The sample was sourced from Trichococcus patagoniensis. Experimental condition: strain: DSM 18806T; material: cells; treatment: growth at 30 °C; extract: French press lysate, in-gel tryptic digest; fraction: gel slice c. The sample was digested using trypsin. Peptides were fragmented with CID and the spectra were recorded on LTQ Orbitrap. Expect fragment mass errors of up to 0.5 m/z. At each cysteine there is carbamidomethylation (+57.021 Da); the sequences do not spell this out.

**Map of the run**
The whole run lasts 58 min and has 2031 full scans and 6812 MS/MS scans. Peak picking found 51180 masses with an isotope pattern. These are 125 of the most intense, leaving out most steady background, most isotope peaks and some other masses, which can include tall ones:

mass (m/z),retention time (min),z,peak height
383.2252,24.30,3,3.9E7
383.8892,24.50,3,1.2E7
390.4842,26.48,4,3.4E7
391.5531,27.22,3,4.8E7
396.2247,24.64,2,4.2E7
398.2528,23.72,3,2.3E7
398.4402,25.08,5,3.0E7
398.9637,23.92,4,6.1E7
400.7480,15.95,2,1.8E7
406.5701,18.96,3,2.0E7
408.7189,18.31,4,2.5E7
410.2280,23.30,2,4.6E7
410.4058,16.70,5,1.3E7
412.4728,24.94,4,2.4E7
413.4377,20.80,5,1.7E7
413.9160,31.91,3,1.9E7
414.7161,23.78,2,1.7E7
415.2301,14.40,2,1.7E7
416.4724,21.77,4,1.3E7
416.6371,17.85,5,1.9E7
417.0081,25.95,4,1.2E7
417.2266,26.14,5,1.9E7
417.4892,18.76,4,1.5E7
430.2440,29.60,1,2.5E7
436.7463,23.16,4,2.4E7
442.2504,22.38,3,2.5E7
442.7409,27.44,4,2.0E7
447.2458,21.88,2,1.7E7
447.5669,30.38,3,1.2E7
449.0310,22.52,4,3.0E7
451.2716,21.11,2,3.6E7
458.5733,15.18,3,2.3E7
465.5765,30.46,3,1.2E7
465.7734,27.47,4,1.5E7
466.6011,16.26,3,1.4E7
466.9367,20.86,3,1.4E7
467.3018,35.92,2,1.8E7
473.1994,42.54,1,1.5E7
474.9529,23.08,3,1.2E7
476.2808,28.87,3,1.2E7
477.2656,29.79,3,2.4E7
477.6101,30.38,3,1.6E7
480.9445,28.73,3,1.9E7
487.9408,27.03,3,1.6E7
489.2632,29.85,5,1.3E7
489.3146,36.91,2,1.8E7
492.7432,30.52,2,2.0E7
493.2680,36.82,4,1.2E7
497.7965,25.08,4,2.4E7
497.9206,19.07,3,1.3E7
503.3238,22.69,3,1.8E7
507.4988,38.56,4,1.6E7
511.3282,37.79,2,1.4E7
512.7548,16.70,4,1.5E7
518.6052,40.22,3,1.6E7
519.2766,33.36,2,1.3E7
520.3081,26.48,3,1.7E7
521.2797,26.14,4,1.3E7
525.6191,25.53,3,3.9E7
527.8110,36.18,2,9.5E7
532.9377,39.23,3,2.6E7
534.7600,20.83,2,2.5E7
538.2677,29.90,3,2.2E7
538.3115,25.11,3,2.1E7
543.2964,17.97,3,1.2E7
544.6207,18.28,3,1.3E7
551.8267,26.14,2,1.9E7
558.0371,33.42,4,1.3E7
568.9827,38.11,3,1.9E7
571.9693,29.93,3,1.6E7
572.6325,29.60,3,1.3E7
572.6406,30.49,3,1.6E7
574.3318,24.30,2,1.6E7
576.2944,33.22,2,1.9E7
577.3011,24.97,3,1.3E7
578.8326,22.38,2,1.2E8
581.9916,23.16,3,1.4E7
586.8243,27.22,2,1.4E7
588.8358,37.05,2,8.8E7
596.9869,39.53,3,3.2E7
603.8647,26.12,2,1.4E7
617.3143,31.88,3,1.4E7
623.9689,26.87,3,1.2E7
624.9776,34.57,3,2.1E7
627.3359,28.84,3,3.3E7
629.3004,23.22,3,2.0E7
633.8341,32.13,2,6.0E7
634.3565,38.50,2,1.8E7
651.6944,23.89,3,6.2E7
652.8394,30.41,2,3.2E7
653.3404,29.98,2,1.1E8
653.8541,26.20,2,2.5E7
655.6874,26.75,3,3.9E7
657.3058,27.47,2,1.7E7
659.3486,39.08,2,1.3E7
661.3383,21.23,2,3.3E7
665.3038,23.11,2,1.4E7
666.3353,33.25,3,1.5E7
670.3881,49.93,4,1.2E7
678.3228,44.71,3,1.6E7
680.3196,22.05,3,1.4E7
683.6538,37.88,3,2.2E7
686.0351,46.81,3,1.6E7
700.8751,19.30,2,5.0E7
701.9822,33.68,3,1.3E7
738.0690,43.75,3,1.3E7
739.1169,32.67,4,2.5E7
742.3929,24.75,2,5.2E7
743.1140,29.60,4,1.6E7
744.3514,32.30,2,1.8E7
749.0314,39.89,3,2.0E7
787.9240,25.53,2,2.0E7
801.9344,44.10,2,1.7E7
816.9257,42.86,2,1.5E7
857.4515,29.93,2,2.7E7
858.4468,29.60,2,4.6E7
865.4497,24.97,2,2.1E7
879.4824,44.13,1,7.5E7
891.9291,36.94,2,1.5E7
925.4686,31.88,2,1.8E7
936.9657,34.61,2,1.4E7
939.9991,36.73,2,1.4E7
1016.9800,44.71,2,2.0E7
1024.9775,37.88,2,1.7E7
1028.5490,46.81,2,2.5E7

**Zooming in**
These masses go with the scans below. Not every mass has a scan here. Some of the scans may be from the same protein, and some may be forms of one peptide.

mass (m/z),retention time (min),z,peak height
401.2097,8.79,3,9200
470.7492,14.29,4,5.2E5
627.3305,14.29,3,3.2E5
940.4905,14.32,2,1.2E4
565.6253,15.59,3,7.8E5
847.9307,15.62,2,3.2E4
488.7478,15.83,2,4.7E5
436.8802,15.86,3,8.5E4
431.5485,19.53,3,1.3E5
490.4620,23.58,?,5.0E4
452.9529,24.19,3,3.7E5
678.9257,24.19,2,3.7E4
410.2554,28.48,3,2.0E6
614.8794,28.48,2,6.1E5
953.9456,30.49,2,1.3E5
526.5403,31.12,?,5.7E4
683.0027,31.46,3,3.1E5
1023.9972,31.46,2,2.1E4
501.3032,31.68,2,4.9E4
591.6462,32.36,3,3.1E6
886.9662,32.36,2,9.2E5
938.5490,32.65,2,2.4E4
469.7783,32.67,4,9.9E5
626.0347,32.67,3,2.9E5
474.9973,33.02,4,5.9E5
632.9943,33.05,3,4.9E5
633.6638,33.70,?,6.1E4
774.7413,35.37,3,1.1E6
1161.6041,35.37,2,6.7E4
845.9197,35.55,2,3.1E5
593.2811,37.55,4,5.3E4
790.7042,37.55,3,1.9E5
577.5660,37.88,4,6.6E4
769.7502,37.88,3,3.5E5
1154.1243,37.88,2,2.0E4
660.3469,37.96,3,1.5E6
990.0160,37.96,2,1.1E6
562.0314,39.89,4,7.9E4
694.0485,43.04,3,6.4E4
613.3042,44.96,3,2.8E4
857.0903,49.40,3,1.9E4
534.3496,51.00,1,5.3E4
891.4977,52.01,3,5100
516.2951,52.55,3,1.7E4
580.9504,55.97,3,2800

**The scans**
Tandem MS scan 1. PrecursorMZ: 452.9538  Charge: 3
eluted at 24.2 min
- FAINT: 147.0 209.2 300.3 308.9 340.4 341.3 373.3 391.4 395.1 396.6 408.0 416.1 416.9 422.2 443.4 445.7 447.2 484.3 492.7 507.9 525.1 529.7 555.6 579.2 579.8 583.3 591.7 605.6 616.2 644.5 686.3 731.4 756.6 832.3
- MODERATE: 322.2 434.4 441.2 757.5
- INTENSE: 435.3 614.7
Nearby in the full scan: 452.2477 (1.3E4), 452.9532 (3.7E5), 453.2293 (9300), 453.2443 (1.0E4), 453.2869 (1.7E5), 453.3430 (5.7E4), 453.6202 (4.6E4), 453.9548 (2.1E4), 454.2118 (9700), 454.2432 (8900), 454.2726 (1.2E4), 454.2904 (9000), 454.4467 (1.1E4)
Peptide call: KAVLITDKDLIK (secure)
From: Lactaldehyde reductase (C8U37_110110, A0A2T5IK45)
Fragment annotation:
y1	147.0
y3	373.3
y5	616.2
y6	731.4
y7	832.3
y9 2+	529.7
y10 2+	579.2
y11 2+	614.7
b8 2+	435.3
b9 2+	492.7

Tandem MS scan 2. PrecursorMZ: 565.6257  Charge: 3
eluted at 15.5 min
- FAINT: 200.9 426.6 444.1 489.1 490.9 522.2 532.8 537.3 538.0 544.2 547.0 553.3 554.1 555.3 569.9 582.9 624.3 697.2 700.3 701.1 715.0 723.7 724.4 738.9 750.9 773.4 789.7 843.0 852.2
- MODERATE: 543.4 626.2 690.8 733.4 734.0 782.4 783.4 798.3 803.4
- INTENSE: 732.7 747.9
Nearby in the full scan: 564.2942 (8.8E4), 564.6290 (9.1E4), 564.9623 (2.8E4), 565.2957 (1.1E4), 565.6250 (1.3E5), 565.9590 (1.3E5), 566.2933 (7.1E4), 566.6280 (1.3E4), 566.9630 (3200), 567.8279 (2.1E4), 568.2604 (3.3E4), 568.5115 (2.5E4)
Peptide call: VTNESAIKPEYTGTGK (secure)
From: Uncharacterized protein (AIM24 family) (C8U37_11827, A0A2T5IEH8)
Fragment annotation:
y8	852.2
y8 2+	426.6
y9 2+	490.9
y10 2+	547.0
y13 2+	690.8
y14 2+	747.9
y15 2+	798.3
b2	200.9
b4	444.1
b7	715.0
y14-H2O 2+	738.9
b7-H2O	697.2
y6 or y12 2+	626.2

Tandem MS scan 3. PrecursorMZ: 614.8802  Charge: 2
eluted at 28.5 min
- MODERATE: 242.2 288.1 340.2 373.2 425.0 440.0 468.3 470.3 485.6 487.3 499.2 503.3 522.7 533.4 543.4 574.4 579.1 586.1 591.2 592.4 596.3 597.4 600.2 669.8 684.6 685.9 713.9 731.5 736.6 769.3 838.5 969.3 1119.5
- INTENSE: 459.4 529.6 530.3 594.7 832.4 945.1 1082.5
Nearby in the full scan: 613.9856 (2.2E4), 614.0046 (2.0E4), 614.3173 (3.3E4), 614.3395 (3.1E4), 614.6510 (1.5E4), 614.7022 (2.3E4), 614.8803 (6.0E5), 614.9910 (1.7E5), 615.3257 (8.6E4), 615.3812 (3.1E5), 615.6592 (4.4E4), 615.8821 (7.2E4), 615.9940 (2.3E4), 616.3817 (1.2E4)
Relative to scan 1, this peptide measures about 128.09 Da lighter. Shared peaks include scan 1's y3, y6, y7 and y9 2+.
Peptide call: AVLITDKDLIK (secure)
From: Lactaldehyde reductase (C8U37_110110, A0A2T5IK45)
Fragment annotation:
y3	373.2
y6	731.5
y7	832.4
y9 2+	529.6
b9	969.3
b9 2+	485.6
b10	1082.5
y2-H2O	242.2
b8-H2O	838.5
y4-H2O or a5	470.3

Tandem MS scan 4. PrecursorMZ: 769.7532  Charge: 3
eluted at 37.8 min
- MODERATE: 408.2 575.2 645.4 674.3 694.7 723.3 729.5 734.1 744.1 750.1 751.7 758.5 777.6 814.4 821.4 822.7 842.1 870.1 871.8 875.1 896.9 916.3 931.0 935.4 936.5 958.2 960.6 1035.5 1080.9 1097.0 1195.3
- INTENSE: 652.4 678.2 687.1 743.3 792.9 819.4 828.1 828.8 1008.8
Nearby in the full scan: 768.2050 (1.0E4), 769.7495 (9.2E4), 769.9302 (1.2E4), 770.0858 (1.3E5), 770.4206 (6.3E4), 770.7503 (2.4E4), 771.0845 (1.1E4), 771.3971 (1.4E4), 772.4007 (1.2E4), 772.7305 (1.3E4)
Peptide call: YQAIINKESPDLIVASYNLR (probable)
From: Glycosyltransferase involved in cell wall biosynthesis (C8U37_102145, A0A2T5IQE4)
Fragment annotation:
y5	652.4
y6	723.3
y8	935.4
y12 2+	674.3
y16 2+	916.3
y18 2+	1008.8
b8	960.6
b12 2+	687.1
b13 2+	743.3
b14 2+	792.9
b15 2+	828.8
b16 2+	871.8
b7-NH3	814.4
y8 isotope	936.5

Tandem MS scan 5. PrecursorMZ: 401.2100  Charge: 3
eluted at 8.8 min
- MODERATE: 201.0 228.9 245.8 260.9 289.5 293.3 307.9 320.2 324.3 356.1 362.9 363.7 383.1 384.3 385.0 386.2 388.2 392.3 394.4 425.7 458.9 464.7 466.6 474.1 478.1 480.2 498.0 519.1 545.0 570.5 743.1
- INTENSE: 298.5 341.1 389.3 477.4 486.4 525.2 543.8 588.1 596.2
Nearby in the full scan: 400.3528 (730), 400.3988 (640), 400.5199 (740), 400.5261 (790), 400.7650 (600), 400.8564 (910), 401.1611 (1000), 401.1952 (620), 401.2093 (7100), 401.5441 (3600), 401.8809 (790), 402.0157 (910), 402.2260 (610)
Peptide call: ERQEAEAQIK (probable)
From: Membrane protein insertase YidC (yidC, A0A2T5IIH7)
Fragment annotation:
y3	388.2
y5	588.1
y7 2+	394.4
b5 2+	307.9
b6	743.1
y8 2+ or y4	458.9

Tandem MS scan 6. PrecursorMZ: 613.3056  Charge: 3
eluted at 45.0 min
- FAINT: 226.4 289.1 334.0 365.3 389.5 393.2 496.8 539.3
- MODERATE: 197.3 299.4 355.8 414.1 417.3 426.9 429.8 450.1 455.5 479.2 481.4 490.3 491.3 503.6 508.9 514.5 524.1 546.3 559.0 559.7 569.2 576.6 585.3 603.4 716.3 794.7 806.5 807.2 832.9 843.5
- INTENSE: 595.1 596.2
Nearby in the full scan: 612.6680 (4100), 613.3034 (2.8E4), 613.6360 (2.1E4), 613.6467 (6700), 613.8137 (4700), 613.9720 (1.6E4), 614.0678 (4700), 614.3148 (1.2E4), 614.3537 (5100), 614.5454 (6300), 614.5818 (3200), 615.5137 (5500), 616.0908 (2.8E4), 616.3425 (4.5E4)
Peptide call: none found

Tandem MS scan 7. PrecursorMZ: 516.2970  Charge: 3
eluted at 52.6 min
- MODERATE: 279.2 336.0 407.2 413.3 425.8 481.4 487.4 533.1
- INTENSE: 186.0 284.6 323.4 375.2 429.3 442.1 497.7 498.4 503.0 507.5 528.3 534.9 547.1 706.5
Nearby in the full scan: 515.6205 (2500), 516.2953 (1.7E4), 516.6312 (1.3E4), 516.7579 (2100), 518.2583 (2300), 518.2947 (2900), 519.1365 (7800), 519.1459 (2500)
Peptide call: unassigned

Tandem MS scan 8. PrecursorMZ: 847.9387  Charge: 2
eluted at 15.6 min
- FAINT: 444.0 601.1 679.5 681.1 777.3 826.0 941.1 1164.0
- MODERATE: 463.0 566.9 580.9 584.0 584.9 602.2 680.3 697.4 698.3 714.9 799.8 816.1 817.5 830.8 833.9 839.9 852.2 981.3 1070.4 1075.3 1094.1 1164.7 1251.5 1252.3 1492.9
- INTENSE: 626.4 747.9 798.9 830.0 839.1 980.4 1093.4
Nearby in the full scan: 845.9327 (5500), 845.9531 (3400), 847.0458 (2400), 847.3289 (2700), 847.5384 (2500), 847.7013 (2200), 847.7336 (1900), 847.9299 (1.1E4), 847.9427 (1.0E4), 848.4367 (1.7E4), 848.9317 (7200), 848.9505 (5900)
The same neutral mass as scan 2, in a different charge state and at about the same time. Recurring here: scan 2's b4, y8 and y14 2+.
Peptide call: VTNESAIKPEYTGTGK (secure)
From: Uncharacterized protein (AIM24 family) (C8U37_11827, A0A2T5IEH8)
Fragment annotation:
y5	463.0
y8	852.2
y9	980.4
y10	1093.4
y11	1164.7
y12	1251.5
y14 2+	747.9
b4	444.0
b6	602.2
b6-H2O	584.0
b7-H2O	697.4
y12 2+ or y6	626.4
precursor-H2O 2+	839.1
y9 isotope	981.3
y12 isotope	1252.3

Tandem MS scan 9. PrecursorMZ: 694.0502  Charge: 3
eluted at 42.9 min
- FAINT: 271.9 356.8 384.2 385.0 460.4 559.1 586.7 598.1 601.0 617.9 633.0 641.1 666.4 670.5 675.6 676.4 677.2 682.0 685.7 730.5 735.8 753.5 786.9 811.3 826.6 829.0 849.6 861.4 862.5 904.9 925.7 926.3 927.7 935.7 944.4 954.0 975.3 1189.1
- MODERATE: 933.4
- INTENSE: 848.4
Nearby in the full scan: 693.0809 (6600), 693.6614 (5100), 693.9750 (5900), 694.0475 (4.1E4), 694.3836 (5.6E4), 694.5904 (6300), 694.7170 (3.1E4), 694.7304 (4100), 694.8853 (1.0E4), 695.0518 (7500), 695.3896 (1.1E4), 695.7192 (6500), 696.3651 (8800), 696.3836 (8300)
Peptide call: DVGIPATISELGVKAEDIPR (probable)
From: Lactaldehyde reductase (C8U37_110110, A0A2T5IK45)
Fragment annotation:
y18 2+	933.4
b8 2+	384.2
y7-NH3	811.3
b19-H2O 2+	944.4
y16 2+ or b17 2+	848.4

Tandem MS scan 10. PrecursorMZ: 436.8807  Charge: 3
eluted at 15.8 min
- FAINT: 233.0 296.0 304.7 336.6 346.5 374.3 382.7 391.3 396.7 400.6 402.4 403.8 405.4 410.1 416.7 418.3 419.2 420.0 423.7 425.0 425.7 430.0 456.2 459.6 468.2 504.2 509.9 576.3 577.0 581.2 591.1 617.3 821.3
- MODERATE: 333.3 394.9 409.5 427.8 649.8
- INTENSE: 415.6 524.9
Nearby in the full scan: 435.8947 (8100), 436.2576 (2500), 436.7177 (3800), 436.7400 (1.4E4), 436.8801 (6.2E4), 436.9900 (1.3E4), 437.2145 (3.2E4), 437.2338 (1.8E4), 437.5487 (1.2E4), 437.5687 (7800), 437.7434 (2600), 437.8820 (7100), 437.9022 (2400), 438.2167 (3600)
Peptide call: M(+15.99)ILNETSYHGK (secure)
From: Lactaldehyde reductase (C8U37_110110, A0A2T5IK45)
Fragment annotation:
y4	504.2
y7	821.3
y8 2+	468.2
y9 2+	524.9
b3	374.3
b5	617.3

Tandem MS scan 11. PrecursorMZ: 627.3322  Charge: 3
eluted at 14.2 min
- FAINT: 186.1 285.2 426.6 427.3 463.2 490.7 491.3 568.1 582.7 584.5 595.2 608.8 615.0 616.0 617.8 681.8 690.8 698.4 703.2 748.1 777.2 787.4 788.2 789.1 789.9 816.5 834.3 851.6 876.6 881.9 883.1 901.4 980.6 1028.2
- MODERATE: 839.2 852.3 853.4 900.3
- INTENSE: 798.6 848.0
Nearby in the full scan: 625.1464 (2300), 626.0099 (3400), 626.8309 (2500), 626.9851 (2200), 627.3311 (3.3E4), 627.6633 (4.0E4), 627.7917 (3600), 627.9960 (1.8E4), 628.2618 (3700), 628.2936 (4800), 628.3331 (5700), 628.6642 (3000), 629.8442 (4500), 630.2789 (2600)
Compared with scan 8, the neutral mass is about 185.11 Da heavier. Recurring here: scan 8's y5, y8, y9 and y14 2+. Shifted by that mass: scan 8's b6 to 787.4 (b8 here).
Peptide call: GKVTNESAIKPEYTGTGK (secure)
From: Uncharacterized protein (AIM24 family) (C8U37_11827, A0A2T5IEH8)
Fragment annotation:
y5	463.2
y8	852.3
y9	980.6
y9 2+	490.7
y11 2+	582.7
y13 2+	690.8
y14 2+	748.1
y15 2+	798.6
y16 2+	848.0
b3	285.2
b8	787.4
b9	900.3
y8-H2O	834.3
b7-H2O	698.4
b16 2+ or y16-H2O 2+	839.2
y8 isotope	853.4
b9 isotope	901.4

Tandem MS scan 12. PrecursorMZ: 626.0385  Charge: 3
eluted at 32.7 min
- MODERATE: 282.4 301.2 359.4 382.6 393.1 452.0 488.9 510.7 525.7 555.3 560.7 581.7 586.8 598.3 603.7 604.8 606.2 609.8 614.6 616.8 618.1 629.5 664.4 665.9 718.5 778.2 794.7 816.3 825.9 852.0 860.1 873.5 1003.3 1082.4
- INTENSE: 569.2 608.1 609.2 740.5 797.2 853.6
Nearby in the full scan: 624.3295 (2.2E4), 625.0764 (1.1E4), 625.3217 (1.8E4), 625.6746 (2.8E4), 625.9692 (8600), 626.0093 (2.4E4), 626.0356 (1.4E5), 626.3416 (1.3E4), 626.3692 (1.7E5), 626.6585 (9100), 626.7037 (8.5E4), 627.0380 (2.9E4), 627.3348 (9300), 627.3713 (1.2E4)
Peptide call: AVLITDKDLIKYGVATR (probable)
From: Lactaldehyde reductase (C8U37_110110, A0A2T5IK45)
Fragment annotation:
y6	665.9
y13 2+	740.5
y14 2+	797.2
y15 2+	853.6
y15 3+	569.2
b10	1082.4
b11 2+	606.2
y9 2+ or b14 3+	510.7

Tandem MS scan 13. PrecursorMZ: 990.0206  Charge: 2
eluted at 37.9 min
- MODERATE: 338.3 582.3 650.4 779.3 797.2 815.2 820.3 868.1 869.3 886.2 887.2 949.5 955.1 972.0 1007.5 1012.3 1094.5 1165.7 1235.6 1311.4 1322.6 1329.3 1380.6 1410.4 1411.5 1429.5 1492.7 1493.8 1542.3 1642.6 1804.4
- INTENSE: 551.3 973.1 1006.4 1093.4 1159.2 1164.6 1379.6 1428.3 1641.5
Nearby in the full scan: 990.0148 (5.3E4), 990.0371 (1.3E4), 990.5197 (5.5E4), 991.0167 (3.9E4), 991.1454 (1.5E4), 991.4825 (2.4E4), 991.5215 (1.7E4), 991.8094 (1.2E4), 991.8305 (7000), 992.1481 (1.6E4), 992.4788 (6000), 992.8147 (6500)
Peptide call: SGQTLLGSAASGEGLVNVYR (secure)
From: Uncharacterized protein (AIM24 family) (C8U37_11827, A0A2T5IEH8)
Fragment annotation:
y2	338.3
y4	551.3
y5	650.4
y7	820.3
y8	949.5
y9	1006.4
y10	1093.4
y11	1164.6
y12	1235.6
y13	1322.6
y14	1379.6
y15	1492.7
b9	815.2
b10	886.2
b11	973.1
b13	1159.2
b15	1329.3
b17	1542.3
b18	1641.5
b6-H2O	582.3
b9-H2O	797.2
b12-H2O	1012.3
b15-H2O	1311.4
b16-H2O	1410.4
b10 isotope	887.2
y9 isotope	1007.5
y10 isotope	1094.5
y11 isotope	1165.7
y14 isotope	1380.6
b16-H2O isotope	1411.5
y15 isotope	1493.8
b18 isotope	1642.6

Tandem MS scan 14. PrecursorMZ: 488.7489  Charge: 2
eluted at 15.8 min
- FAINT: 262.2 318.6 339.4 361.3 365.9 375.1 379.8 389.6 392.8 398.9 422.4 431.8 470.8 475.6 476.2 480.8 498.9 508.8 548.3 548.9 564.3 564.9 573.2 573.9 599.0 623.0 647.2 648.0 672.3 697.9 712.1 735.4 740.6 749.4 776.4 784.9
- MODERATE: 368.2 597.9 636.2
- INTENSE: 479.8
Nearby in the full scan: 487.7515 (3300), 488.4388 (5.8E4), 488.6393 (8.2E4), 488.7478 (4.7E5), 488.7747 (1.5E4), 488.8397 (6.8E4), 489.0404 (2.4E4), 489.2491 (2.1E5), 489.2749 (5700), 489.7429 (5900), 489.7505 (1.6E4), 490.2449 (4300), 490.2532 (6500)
Peptide call: QLVCDVSR (secure)
From: Uncharacterized protein (AIM24 family) (C8U37_11827, A0A2T5IEH8)
Fragment annotation:
y2	262.2
y3	361.3
y4	476.2
y5	636.2
y6	735.4
y6 2+	368.2
precursor-H2O 2+	479.8

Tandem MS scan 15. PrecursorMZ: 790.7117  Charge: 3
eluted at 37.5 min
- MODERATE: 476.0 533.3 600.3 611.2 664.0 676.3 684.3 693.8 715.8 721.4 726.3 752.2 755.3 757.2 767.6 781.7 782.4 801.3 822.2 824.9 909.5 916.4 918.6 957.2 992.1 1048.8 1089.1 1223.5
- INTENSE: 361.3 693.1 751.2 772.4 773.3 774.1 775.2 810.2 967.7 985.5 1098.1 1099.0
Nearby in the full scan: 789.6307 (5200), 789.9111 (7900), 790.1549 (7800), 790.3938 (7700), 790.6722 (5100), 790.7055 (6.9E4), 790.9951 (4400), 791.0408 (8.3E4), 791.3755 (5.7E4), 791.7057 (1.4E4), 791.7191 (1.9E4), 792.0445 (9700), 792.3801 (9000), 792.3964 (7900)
Peptide call: DLSVDHLTAQAAYYASEM(+15.99)NVR (probable)
From: Uncharacterized protein (AIM24 family) (C8U37_11827, A0A2T5IEH8)
Fragment annotation:
y5	664.0
y6	751.2
y7	822.2
y8	985.5
b13 2+	693.1
b15 2+	810.2
b17 2+	918.6
b18 2+	992.1
b19 2+	1048.8
b13-H2O 2+	684.3
b15-H2O 2+	801.3
b17-H2O 2+	909.5
y6 isotope	752.2

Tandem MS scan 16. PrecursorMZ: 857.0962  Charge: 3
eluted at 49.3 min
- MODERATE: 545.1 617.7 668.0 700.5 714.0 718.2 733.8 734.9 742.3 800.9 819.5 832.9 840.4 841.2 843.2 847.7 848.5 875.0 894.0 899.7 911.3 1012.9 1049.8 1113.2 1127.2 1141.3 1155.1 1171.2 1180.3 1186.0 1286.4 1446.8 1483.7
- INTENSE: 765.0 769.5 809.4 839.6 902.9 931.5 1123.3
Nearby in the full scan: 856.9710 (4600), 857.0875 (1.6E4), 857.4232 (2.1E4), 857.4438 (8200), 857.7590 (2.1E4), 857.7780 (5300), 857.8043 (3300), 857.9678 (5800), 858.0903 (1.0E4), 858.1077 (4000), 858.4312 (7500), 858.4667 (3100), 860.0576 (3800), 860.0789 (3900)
Peptide call: YTSILSKYDYIVGDWGYEQLR (probable)
From: Uncharacterized protein YutD (C8U37_112110, A0A2T5IJ31)
Fragment annotation:
y4	545.1
y6	765.0
y9	1123.3
y11 2+	668.0
b10 2+	617.7
b12	1446.8
b15 2+	902.9
b16 2+	931.5
b17 2+	1012.9
b19 2+	1141.3
b14-H2O 2+	800.9
b15-H2O 2+	894.0

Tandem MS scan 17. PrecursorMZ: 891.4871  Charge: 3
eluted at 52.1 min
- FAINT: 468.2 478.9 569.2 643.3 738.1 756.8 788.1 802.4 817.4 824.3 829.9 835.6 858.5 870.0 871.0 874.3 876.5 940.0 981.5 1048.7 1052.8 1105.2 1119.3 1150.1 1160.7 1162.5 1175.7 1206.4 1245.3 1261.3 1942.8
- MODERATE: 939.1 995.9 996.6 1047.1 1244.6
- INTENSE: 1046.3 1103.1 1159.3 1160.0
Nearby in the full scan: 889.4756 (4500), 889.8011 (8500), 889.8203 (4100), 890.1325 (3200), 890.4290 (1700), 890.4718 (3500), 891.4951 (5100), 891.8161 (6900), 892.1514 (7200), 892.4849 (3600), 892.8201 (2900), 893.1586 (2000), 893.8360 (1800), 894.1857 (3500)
Peptide call: AIGIIITNPEFEDVLSLEGVADTKK (probable)
From: Lactaldehyde reductase (C8U37_110110, A0A2T5IK45)
Fragment annotation:
y11	1160.7
y17 2+	939.1
y18 2+	995.9
y19 2+	1046.3
y20 2+	1103.1
y21 2+	1159.3
y23 2+	1244.6
b5	468.2
b14 2+	756.8
y6-H2O	643.3
b9-NH3	876.5

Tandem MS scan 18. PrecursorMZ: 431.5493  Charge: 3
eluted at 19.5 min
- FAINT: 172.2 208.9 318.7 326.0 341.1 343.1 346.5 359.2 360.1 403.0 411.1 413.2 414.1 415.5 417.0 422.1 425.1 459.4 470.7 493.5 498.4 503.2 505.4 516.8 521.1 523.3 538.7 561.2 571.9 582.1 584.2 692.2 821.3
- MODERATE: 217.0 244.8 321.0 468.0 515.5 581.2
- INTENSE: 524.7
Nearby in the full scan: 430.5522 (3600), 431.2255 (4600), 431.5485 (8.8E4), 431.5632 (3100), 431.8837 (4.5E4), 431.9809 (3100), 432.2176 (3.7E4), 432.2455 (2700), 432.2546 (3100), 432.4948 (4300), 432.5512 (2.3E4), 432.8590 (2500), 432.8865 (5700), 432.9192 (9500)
Peptide call: MILNETSYHGK (secure)
From: Lactaldehyde reductase (C8U37_110110, A0A2T5IK45)
Fragment annotation:
y3	341.1
y6	692.2
y7	821.3
y7 2+	411.1
y9 2+	524.7
y10 2+	581.2
b2	244.8
y9-H2O 2+	515.5
a2	217.0
y8 2+ or b8-H2O 2+	468.0

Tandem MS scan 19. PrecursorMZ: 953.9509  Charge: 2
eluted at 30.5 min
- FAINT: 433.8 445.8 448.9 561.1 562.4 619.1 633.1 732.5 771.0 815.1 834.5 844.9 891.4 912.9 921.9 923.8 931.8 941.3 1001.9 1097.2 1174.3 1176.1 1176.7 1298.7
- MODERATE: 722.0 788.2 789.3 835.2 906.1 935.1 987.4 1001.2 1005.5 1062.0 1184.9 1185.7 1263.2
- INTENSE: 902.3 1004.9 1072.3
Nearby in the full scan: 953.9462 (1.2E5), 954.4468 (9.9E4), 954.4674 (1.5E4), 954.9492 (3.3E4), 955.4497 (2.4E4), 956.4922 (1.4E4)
Peptide call: M(+15.99)DADCIIAVGGGSPIDTAK (secure)
From: Lactaldehyde reductase (C8U37_110110, A0A2T5IK45)
Fragment annotation:
y4	433.8
y8	788.2
y10	902.3
y11	1001.2
y12	1072.3
y13	1185.7
y14	1298.7
b4	448.9
b6	722.0
b7	835.2
b8	906.1
b10	1062.0
b12	1176.1
b13	1263.2
y8-NH3	771.0

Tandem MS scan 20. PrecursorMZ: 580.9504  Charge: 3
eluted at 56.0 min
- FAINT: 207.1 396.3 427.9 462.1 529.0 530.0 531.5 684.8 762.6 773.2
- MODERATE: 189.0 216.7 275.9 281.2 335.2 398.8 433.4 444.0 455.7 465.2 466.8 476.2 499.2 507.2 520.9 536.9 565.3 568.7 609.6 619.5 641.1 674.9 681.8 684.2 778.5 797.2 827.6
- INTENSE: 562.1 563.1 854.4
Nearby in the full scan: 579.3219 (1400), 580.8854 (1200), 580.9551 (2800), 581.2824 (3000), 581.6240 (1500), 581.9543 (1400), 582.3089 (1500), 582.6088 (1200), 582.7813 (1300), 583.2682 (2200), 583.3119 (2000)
Peptide call: DTSIEDIIGLYQNLM(+15.99) (probable)
From: Lactaldehyde reductase (C8U37_110110, A0A2T5IK45)
Fragment annotation:
y4	520.9
y5	684.2
y6	797.2
y7	854.4
b8 2+	444.0
b12 2+	674.9
a2	189.0
a3	275.9

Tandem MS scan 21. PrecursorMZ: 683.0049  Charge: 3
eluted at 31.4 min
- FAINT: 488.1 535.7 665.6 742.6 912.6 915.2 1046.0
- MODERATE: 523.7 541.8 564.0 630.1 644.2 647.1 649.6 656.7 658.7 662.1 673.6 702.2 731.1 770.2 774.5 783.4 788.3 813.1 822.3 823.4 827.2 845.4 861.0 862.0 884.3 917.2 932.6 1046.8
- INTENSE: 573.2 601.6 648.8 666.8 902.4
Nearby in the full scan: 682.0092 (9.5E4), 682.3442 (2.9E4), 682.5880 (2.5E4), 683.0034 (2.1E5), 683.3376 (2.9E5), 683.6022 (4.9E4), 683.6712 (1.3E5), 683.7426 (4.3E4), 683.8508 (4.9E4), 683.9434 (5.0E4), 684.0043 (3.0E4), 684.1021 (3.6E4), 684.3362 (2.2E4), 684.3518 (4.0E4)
Peptide call: RMDADCIIAVGGGSPIDTAK (secure)
From: Lactaldehyde reductase (C8U37_110110, A0A2T5IK45)
Fragment annotation:
y6	644.2
y8	788.3
y9	845.4
y10	902.4
y17 2+	823.4
b8 2+	488.1
b9 2+	523.7
b10 2+	573.2
b11 2+	601.6
b12 2+	630.1
b13 2+	658.7
b14 2+	702.2
b18 2+	915.2
y8-H2O	770.2
y7 or b6-H2O	731.1

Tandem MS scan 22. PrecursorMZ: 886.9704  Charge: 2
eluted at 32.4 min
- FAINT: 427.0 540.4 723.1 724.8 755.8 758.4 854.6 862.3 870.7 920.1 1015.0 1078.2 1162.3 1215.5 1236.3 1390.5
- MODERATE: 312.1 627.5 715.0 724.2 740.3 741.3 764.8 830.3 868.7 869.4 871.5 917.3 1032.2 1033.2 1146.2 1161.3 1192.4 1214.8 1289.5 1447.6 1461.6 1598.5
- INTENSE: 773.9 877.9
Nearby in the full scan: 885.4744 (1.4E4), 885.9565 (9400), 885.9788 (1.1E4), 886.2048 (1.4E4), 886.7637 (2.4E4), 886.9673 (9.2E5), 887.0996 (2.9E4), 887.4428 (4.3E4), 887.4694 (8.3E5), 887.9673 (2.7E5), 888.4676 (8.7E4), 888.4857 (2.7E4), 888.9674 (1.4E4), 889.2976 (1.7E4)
Peptide call: LLVGTQEYELSIDHR (secure)
From: Uncharacterized protein YutD (C8U37_112110, A0A2T5IJ31)
Fragment annotation:
y2	312.1
y3	427.0
y4	540.4
y5	627.5
y6	740.3
y7	869.4
y8	1032.2
y9	1161.3
y10	1289.5
y11	1390.5
y12	1447.6
y12 2+	724.2
y13 2+	773.9
y14 2+	830.3
b9	1033.2
b10	1146.2
b13	1461.6
b14	1598.5
y13-H2O 2+	764.8
b11-H2O	1215.5
precursor-H2O 2+	877.9
y9 isotope	1162.3

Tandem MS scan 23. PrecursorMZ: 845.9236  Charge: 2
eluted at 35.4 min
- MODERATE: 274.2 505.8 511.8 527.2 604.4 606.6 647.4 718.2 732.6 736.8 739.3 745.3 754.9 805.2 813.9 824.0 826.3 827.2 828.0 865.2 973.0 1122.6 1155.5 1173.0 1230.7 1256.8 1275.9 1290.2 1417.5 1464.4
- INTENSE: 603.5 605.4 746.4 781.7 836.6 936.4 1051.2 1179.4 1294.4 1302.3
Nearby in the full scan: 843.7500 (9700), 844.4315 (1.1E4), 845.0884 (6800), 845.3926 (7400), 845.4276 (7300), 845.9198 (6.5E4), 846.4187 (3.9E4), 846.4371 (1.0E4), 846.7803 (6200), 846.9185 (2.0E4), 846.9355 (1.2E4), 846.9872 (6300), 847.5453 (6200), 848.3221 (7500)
Peptide call: ILGIDGADAM(+15.99)SIEDVR (secure)
From: Lactaldehyde reductase (C8U37_110110, A0A2T5IK45)
Fragment annotation:
y2	274.2
y6	718.2
y7	865.2
y8	936.4
y9	1051.2
y10	1122.6
y11	1179.4
y12	1294.4
y12 2+	647.4
y14	1464.4
y14 2+	732.6
b9	826.3
b13	1302.3
b14	1417.5
b12-H2O	1155.5
precursor-H2O 2+	836.6

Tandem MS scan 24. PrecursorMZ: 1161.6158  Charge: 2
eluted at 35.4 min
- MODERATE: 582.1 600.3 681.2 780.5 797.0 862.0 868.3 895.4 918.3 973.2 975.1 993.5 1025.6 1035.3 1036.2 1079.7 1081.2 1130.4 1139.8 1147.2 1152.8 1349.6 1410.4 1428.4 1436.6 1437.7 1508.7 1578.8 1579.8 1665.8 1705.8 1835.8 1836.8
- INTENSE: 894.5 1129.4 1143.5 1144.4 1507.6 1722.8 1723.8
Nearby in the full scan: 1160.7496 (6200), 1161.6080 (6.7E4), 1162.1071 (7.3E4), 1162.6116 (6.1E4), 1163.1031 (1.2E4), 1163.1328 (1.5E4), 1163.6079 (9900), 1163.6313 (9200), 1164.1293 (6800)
Relative to scan 13, this peptide measures about 343.19 Da heavier. Moved by the same mass: scan 13's y2 to 681.2 (y6 here), y4 to 894.5 (y8 here), y5 to 993.5 (y9 here), y9 to 1349.6 (y13 here), y10 to 1436.6 (y14 here).
Peptide call: SGQTLLGSAASGEGLVNVYRGTGK (secure)
From: Uncharacterized protein (AIM24 family) (C8U37_11827, A0A2T5IEH8)
Fragment annotation:
y6	681.2
y7	780.5
y8	894.5
y9	993.5
y13	1349.6
y14	1436.6
y15	1507.6
y16	1578.8
y17	1665.8
y18	1722.8
y18 2+	862.0
y19	1835.8
y19 2+	918.3
y20 2+	975.1
y21 2+	1025.6
b6	600.3
y18-NH3	1705.8
b6-H2O	582.1
b10-H2O	868.3
precursor-H2O 2+	1152.8
y8 isotope	895.4
y14 isotope	1437.7
y15 isotope	1508.7
y16 isotope	1579.8
y18 isotope	1723.8
y19 isotope	1836.8

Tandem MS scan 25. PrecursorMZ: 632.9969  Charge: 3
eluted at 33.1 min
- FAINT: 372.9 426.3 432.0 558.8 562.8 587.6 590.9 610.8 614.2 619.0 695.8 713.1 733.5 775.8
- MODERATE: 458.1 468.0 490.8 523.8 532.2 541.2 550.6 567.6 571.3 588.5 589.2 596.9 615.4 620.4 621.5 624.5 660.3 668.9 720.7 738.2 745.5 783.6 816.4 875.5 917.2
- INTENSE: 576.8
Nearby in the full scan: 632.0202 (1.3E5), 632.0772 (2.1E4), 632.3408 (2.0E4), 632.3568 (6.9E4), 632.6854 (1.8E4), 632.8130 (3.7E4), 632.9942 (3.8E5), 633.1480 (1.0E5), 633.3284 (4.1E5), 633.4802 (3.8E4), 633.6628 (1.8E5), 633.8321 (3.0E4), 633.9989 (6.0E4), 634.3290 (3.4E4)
Peptide call: GNKHDADLETAIAETALK (secure)
From: Phosphate-specific transport system accessory protein PhoU (C8U37_106143, A0A2T5IMG2)
Fragment annotation:
y4	432.0
y7	745.5
y8	816.4
y10 2+	523.8
b7	738.2
b8 2+	426.3
b9 2+	490.8
b10 2+	541.2
b11 2+	576.8
b13 2+	668.9
b14 2+	733.5
y6-H2O or y17 3+	614.2

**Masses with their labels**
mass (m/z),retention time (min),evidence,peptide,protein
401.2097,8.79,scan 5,ERQEAEAQIK,yidC
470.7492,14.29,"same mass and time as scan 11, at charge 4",GKVTNESAIKPEYTGTGK,Uncharacterized protein (AIM24 family) (A0A2T5IEH8)
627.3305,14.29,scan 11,GKVTNESAIKPEYTGTGK,Uncharacterized protein (AIM24 family) (A0A2T5IEH8)
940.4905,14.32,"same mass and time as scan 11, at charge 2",GKVTNESAIKPEYTGTGK,Uncharacterized protein (AIM24 family) (A0A2T5IEH8)
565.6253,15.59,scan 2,VTNESAIKPEYTGTGK,Uncharacterized protein (AIM24 family) (A0A2T5IEH8)
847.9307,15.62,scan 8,VTNESAIKPEYTGTGK,Uncharacterized protein (AIM24 family) (A0A2T5IEH8)
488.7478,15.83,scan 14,QLVCDVSR,Uncharacterized protein (AIM24 family) (A0A2T5IEH8)
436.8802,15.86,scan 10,M(+15.99)ILNETSYHGK,Lactaldehyde reductase (A0A2T5IK45)
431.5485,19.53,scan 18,MILNETSYHGK,Lactaldehyde reductase (A0A2T5IK45)
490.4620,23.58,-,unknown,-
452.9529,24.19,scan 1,KAVLITDKDLIK,Lactaldehyde reductase (A0A2T5IK45)
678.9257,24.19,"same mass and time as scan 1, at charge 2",KAVLITDKDLIK,Lactaldehyde reductase (A0A2T5IK45)
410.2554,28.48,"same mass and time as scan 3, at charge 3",AVLITDKDLIK,Lactaldehyde reductase (A0A2T5IK45)
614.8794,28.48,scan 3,AVLITDKDLIK,Lactaldehyde reductase (A0A2T5IK45)
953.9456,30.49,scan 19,M(+15.99)DADCIIAVGGGSPIDTAK,Lactaldehyde reductase (A0A2T5IK45)
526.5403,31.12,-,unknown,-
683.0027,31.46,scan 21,RMDADCIIAVGGGSPIDTAK,Lactaldehyde reductase (A0A2T5IK45)
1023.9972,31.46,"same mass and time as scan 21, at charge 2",RMDADCIIAVGGGSPIDTAK,Lactaldehyde reductase (A0A2T5IK45)
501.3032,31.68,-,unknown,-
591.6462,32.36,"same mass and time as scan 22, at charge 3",LLVGTQEYELSIDHR,Uncharacterized protein YutD (A0A2T5IJ31)
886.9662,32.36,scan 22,LLVGTQEYELSIDHR,Uncharacterized protein YutD (A0A2T5IJ31)
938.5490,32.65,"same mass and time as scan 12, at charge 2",AVLITDKDLIKYGVATR,Lactaldehyde reductase (A0A2T5IK45)
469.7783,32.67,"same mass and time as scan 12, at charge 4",AVLITDKDLIKYGVATR,Lactaldehyde reductase (A0A2T5IK45)
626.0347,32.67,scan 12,AVLITDKDLIKYGVATR,Lactaldehyde reductase (A0A2T5IK45)
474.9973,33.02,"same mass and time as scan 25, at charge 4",GNKHDADLETAIAETALK,Phosphate-specific transport system accessory protein PhoU (A0A2T5IMG2)
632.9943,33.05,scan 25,GNKHDADLETAIAETALK,Phosphate-specific transport system accessory protein PhoU (A0A2T5IMG2)
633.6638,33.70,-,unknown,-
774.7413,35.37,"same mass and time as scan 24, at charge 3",SGQTLLGSAASGEGLVNVYRGTGK,Uncharacterized protein (AIM24 family) (A0A2T5IEH8)
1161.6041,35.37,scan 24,SGQTLLGSAASGEGLVNVYRGTGK,Uncharacterized protein (AIM24 family) (A0A2T5IEH8)
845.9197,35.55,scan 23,ILGIDGADAM(+15.99)SIEDVR,Lactaldehyde reductase (A0A2T5IK45)
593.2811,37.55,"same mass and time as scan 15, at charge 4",DLSVDHLTAQAAYYASEM(+15.99)NVR,Uncharacterized protein (AIM24 family) (A0A2T5IEH8)
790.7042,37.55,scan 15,DLSVDHLTAQAAYYASEM(+15.99)NVR,Uncharacterized protein (AIM24 family) (A0A2T5IEH8)
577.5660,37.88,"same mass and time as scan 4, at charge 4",YQAIINKESPDLIVASYNLR,Glycosyltransferase involved in cell wall biosynthesis (A0A2T5IQE4)
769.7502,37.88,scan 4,YQAIINKESPDLIVASYNLR,Glycosyltransferase involved in cell wall biosynthesis (A0A2T5IQE4)
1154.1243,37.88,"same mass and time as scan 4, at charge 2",YQAIINKESPDLIVASYNLR,Glycosyltransferase involved in cell wall biosynthesis (A0A2T5IQE4)
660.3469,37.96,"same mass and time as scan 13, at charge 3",SGQTLLGSAASGEGLVNVYR,Uncharacterized protein (AIM24 family) (A0A2T5IEH8)
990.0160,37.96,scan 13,SGQTLLGSAASGEGLVNVYR,Uncharacterized protein (AIM24 family) (A0A2T5IEH8)
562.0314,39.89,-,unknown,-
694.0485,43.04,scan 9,DVGIPATISELGVKAEDIPR,Lactaldehyde reductase (A0A2T5IK45)
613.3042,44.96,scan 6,unknown,-
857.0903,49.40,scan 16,YTSILSKYDYIVGDWGYEQLR,Uncharacterized protein YutD (A0A2T5IJ31)
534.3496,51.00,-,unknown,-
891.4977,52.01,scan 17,AIGIIITNPEFEDVLSLEGVADTKK,Lactaldehyde reductase (A0A2T5IK45)
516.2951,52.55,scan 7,unknown,-
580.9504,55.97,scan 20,DTSIEDIIGLYQNLM(+15.99),Lactaldehyde reductase (A0A2T5IK45)

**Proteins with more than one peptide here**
- Scans 1, 3, 9, 10, 12, 17, 18, 19, 20, 21 and 23: 10 peptides of Lactaldehyde reductase (C8U37_110110, A0A2T5IK45). These scans cover residues 5-15, 32-49, 85-129, 305-320, 333-352 and 369-383 of its 383 residues.
- Scans 2, 8, 11, 13, 14, 15 and 24: 6 peptides of Uncharacterized protein (AIM24 family) (C8U37_11827, A0A2T5IEH8). These scans cover residues 30-50, 53-60, 96-113 and 222-245 of its 253 residues.
- Scans 16 and 22: 2 peptides of Uncharacterized protein YutD (C8U37_112110, A0A2T5IJ31). These scans cover residues 48-62 and 74-94 of its 241 residues.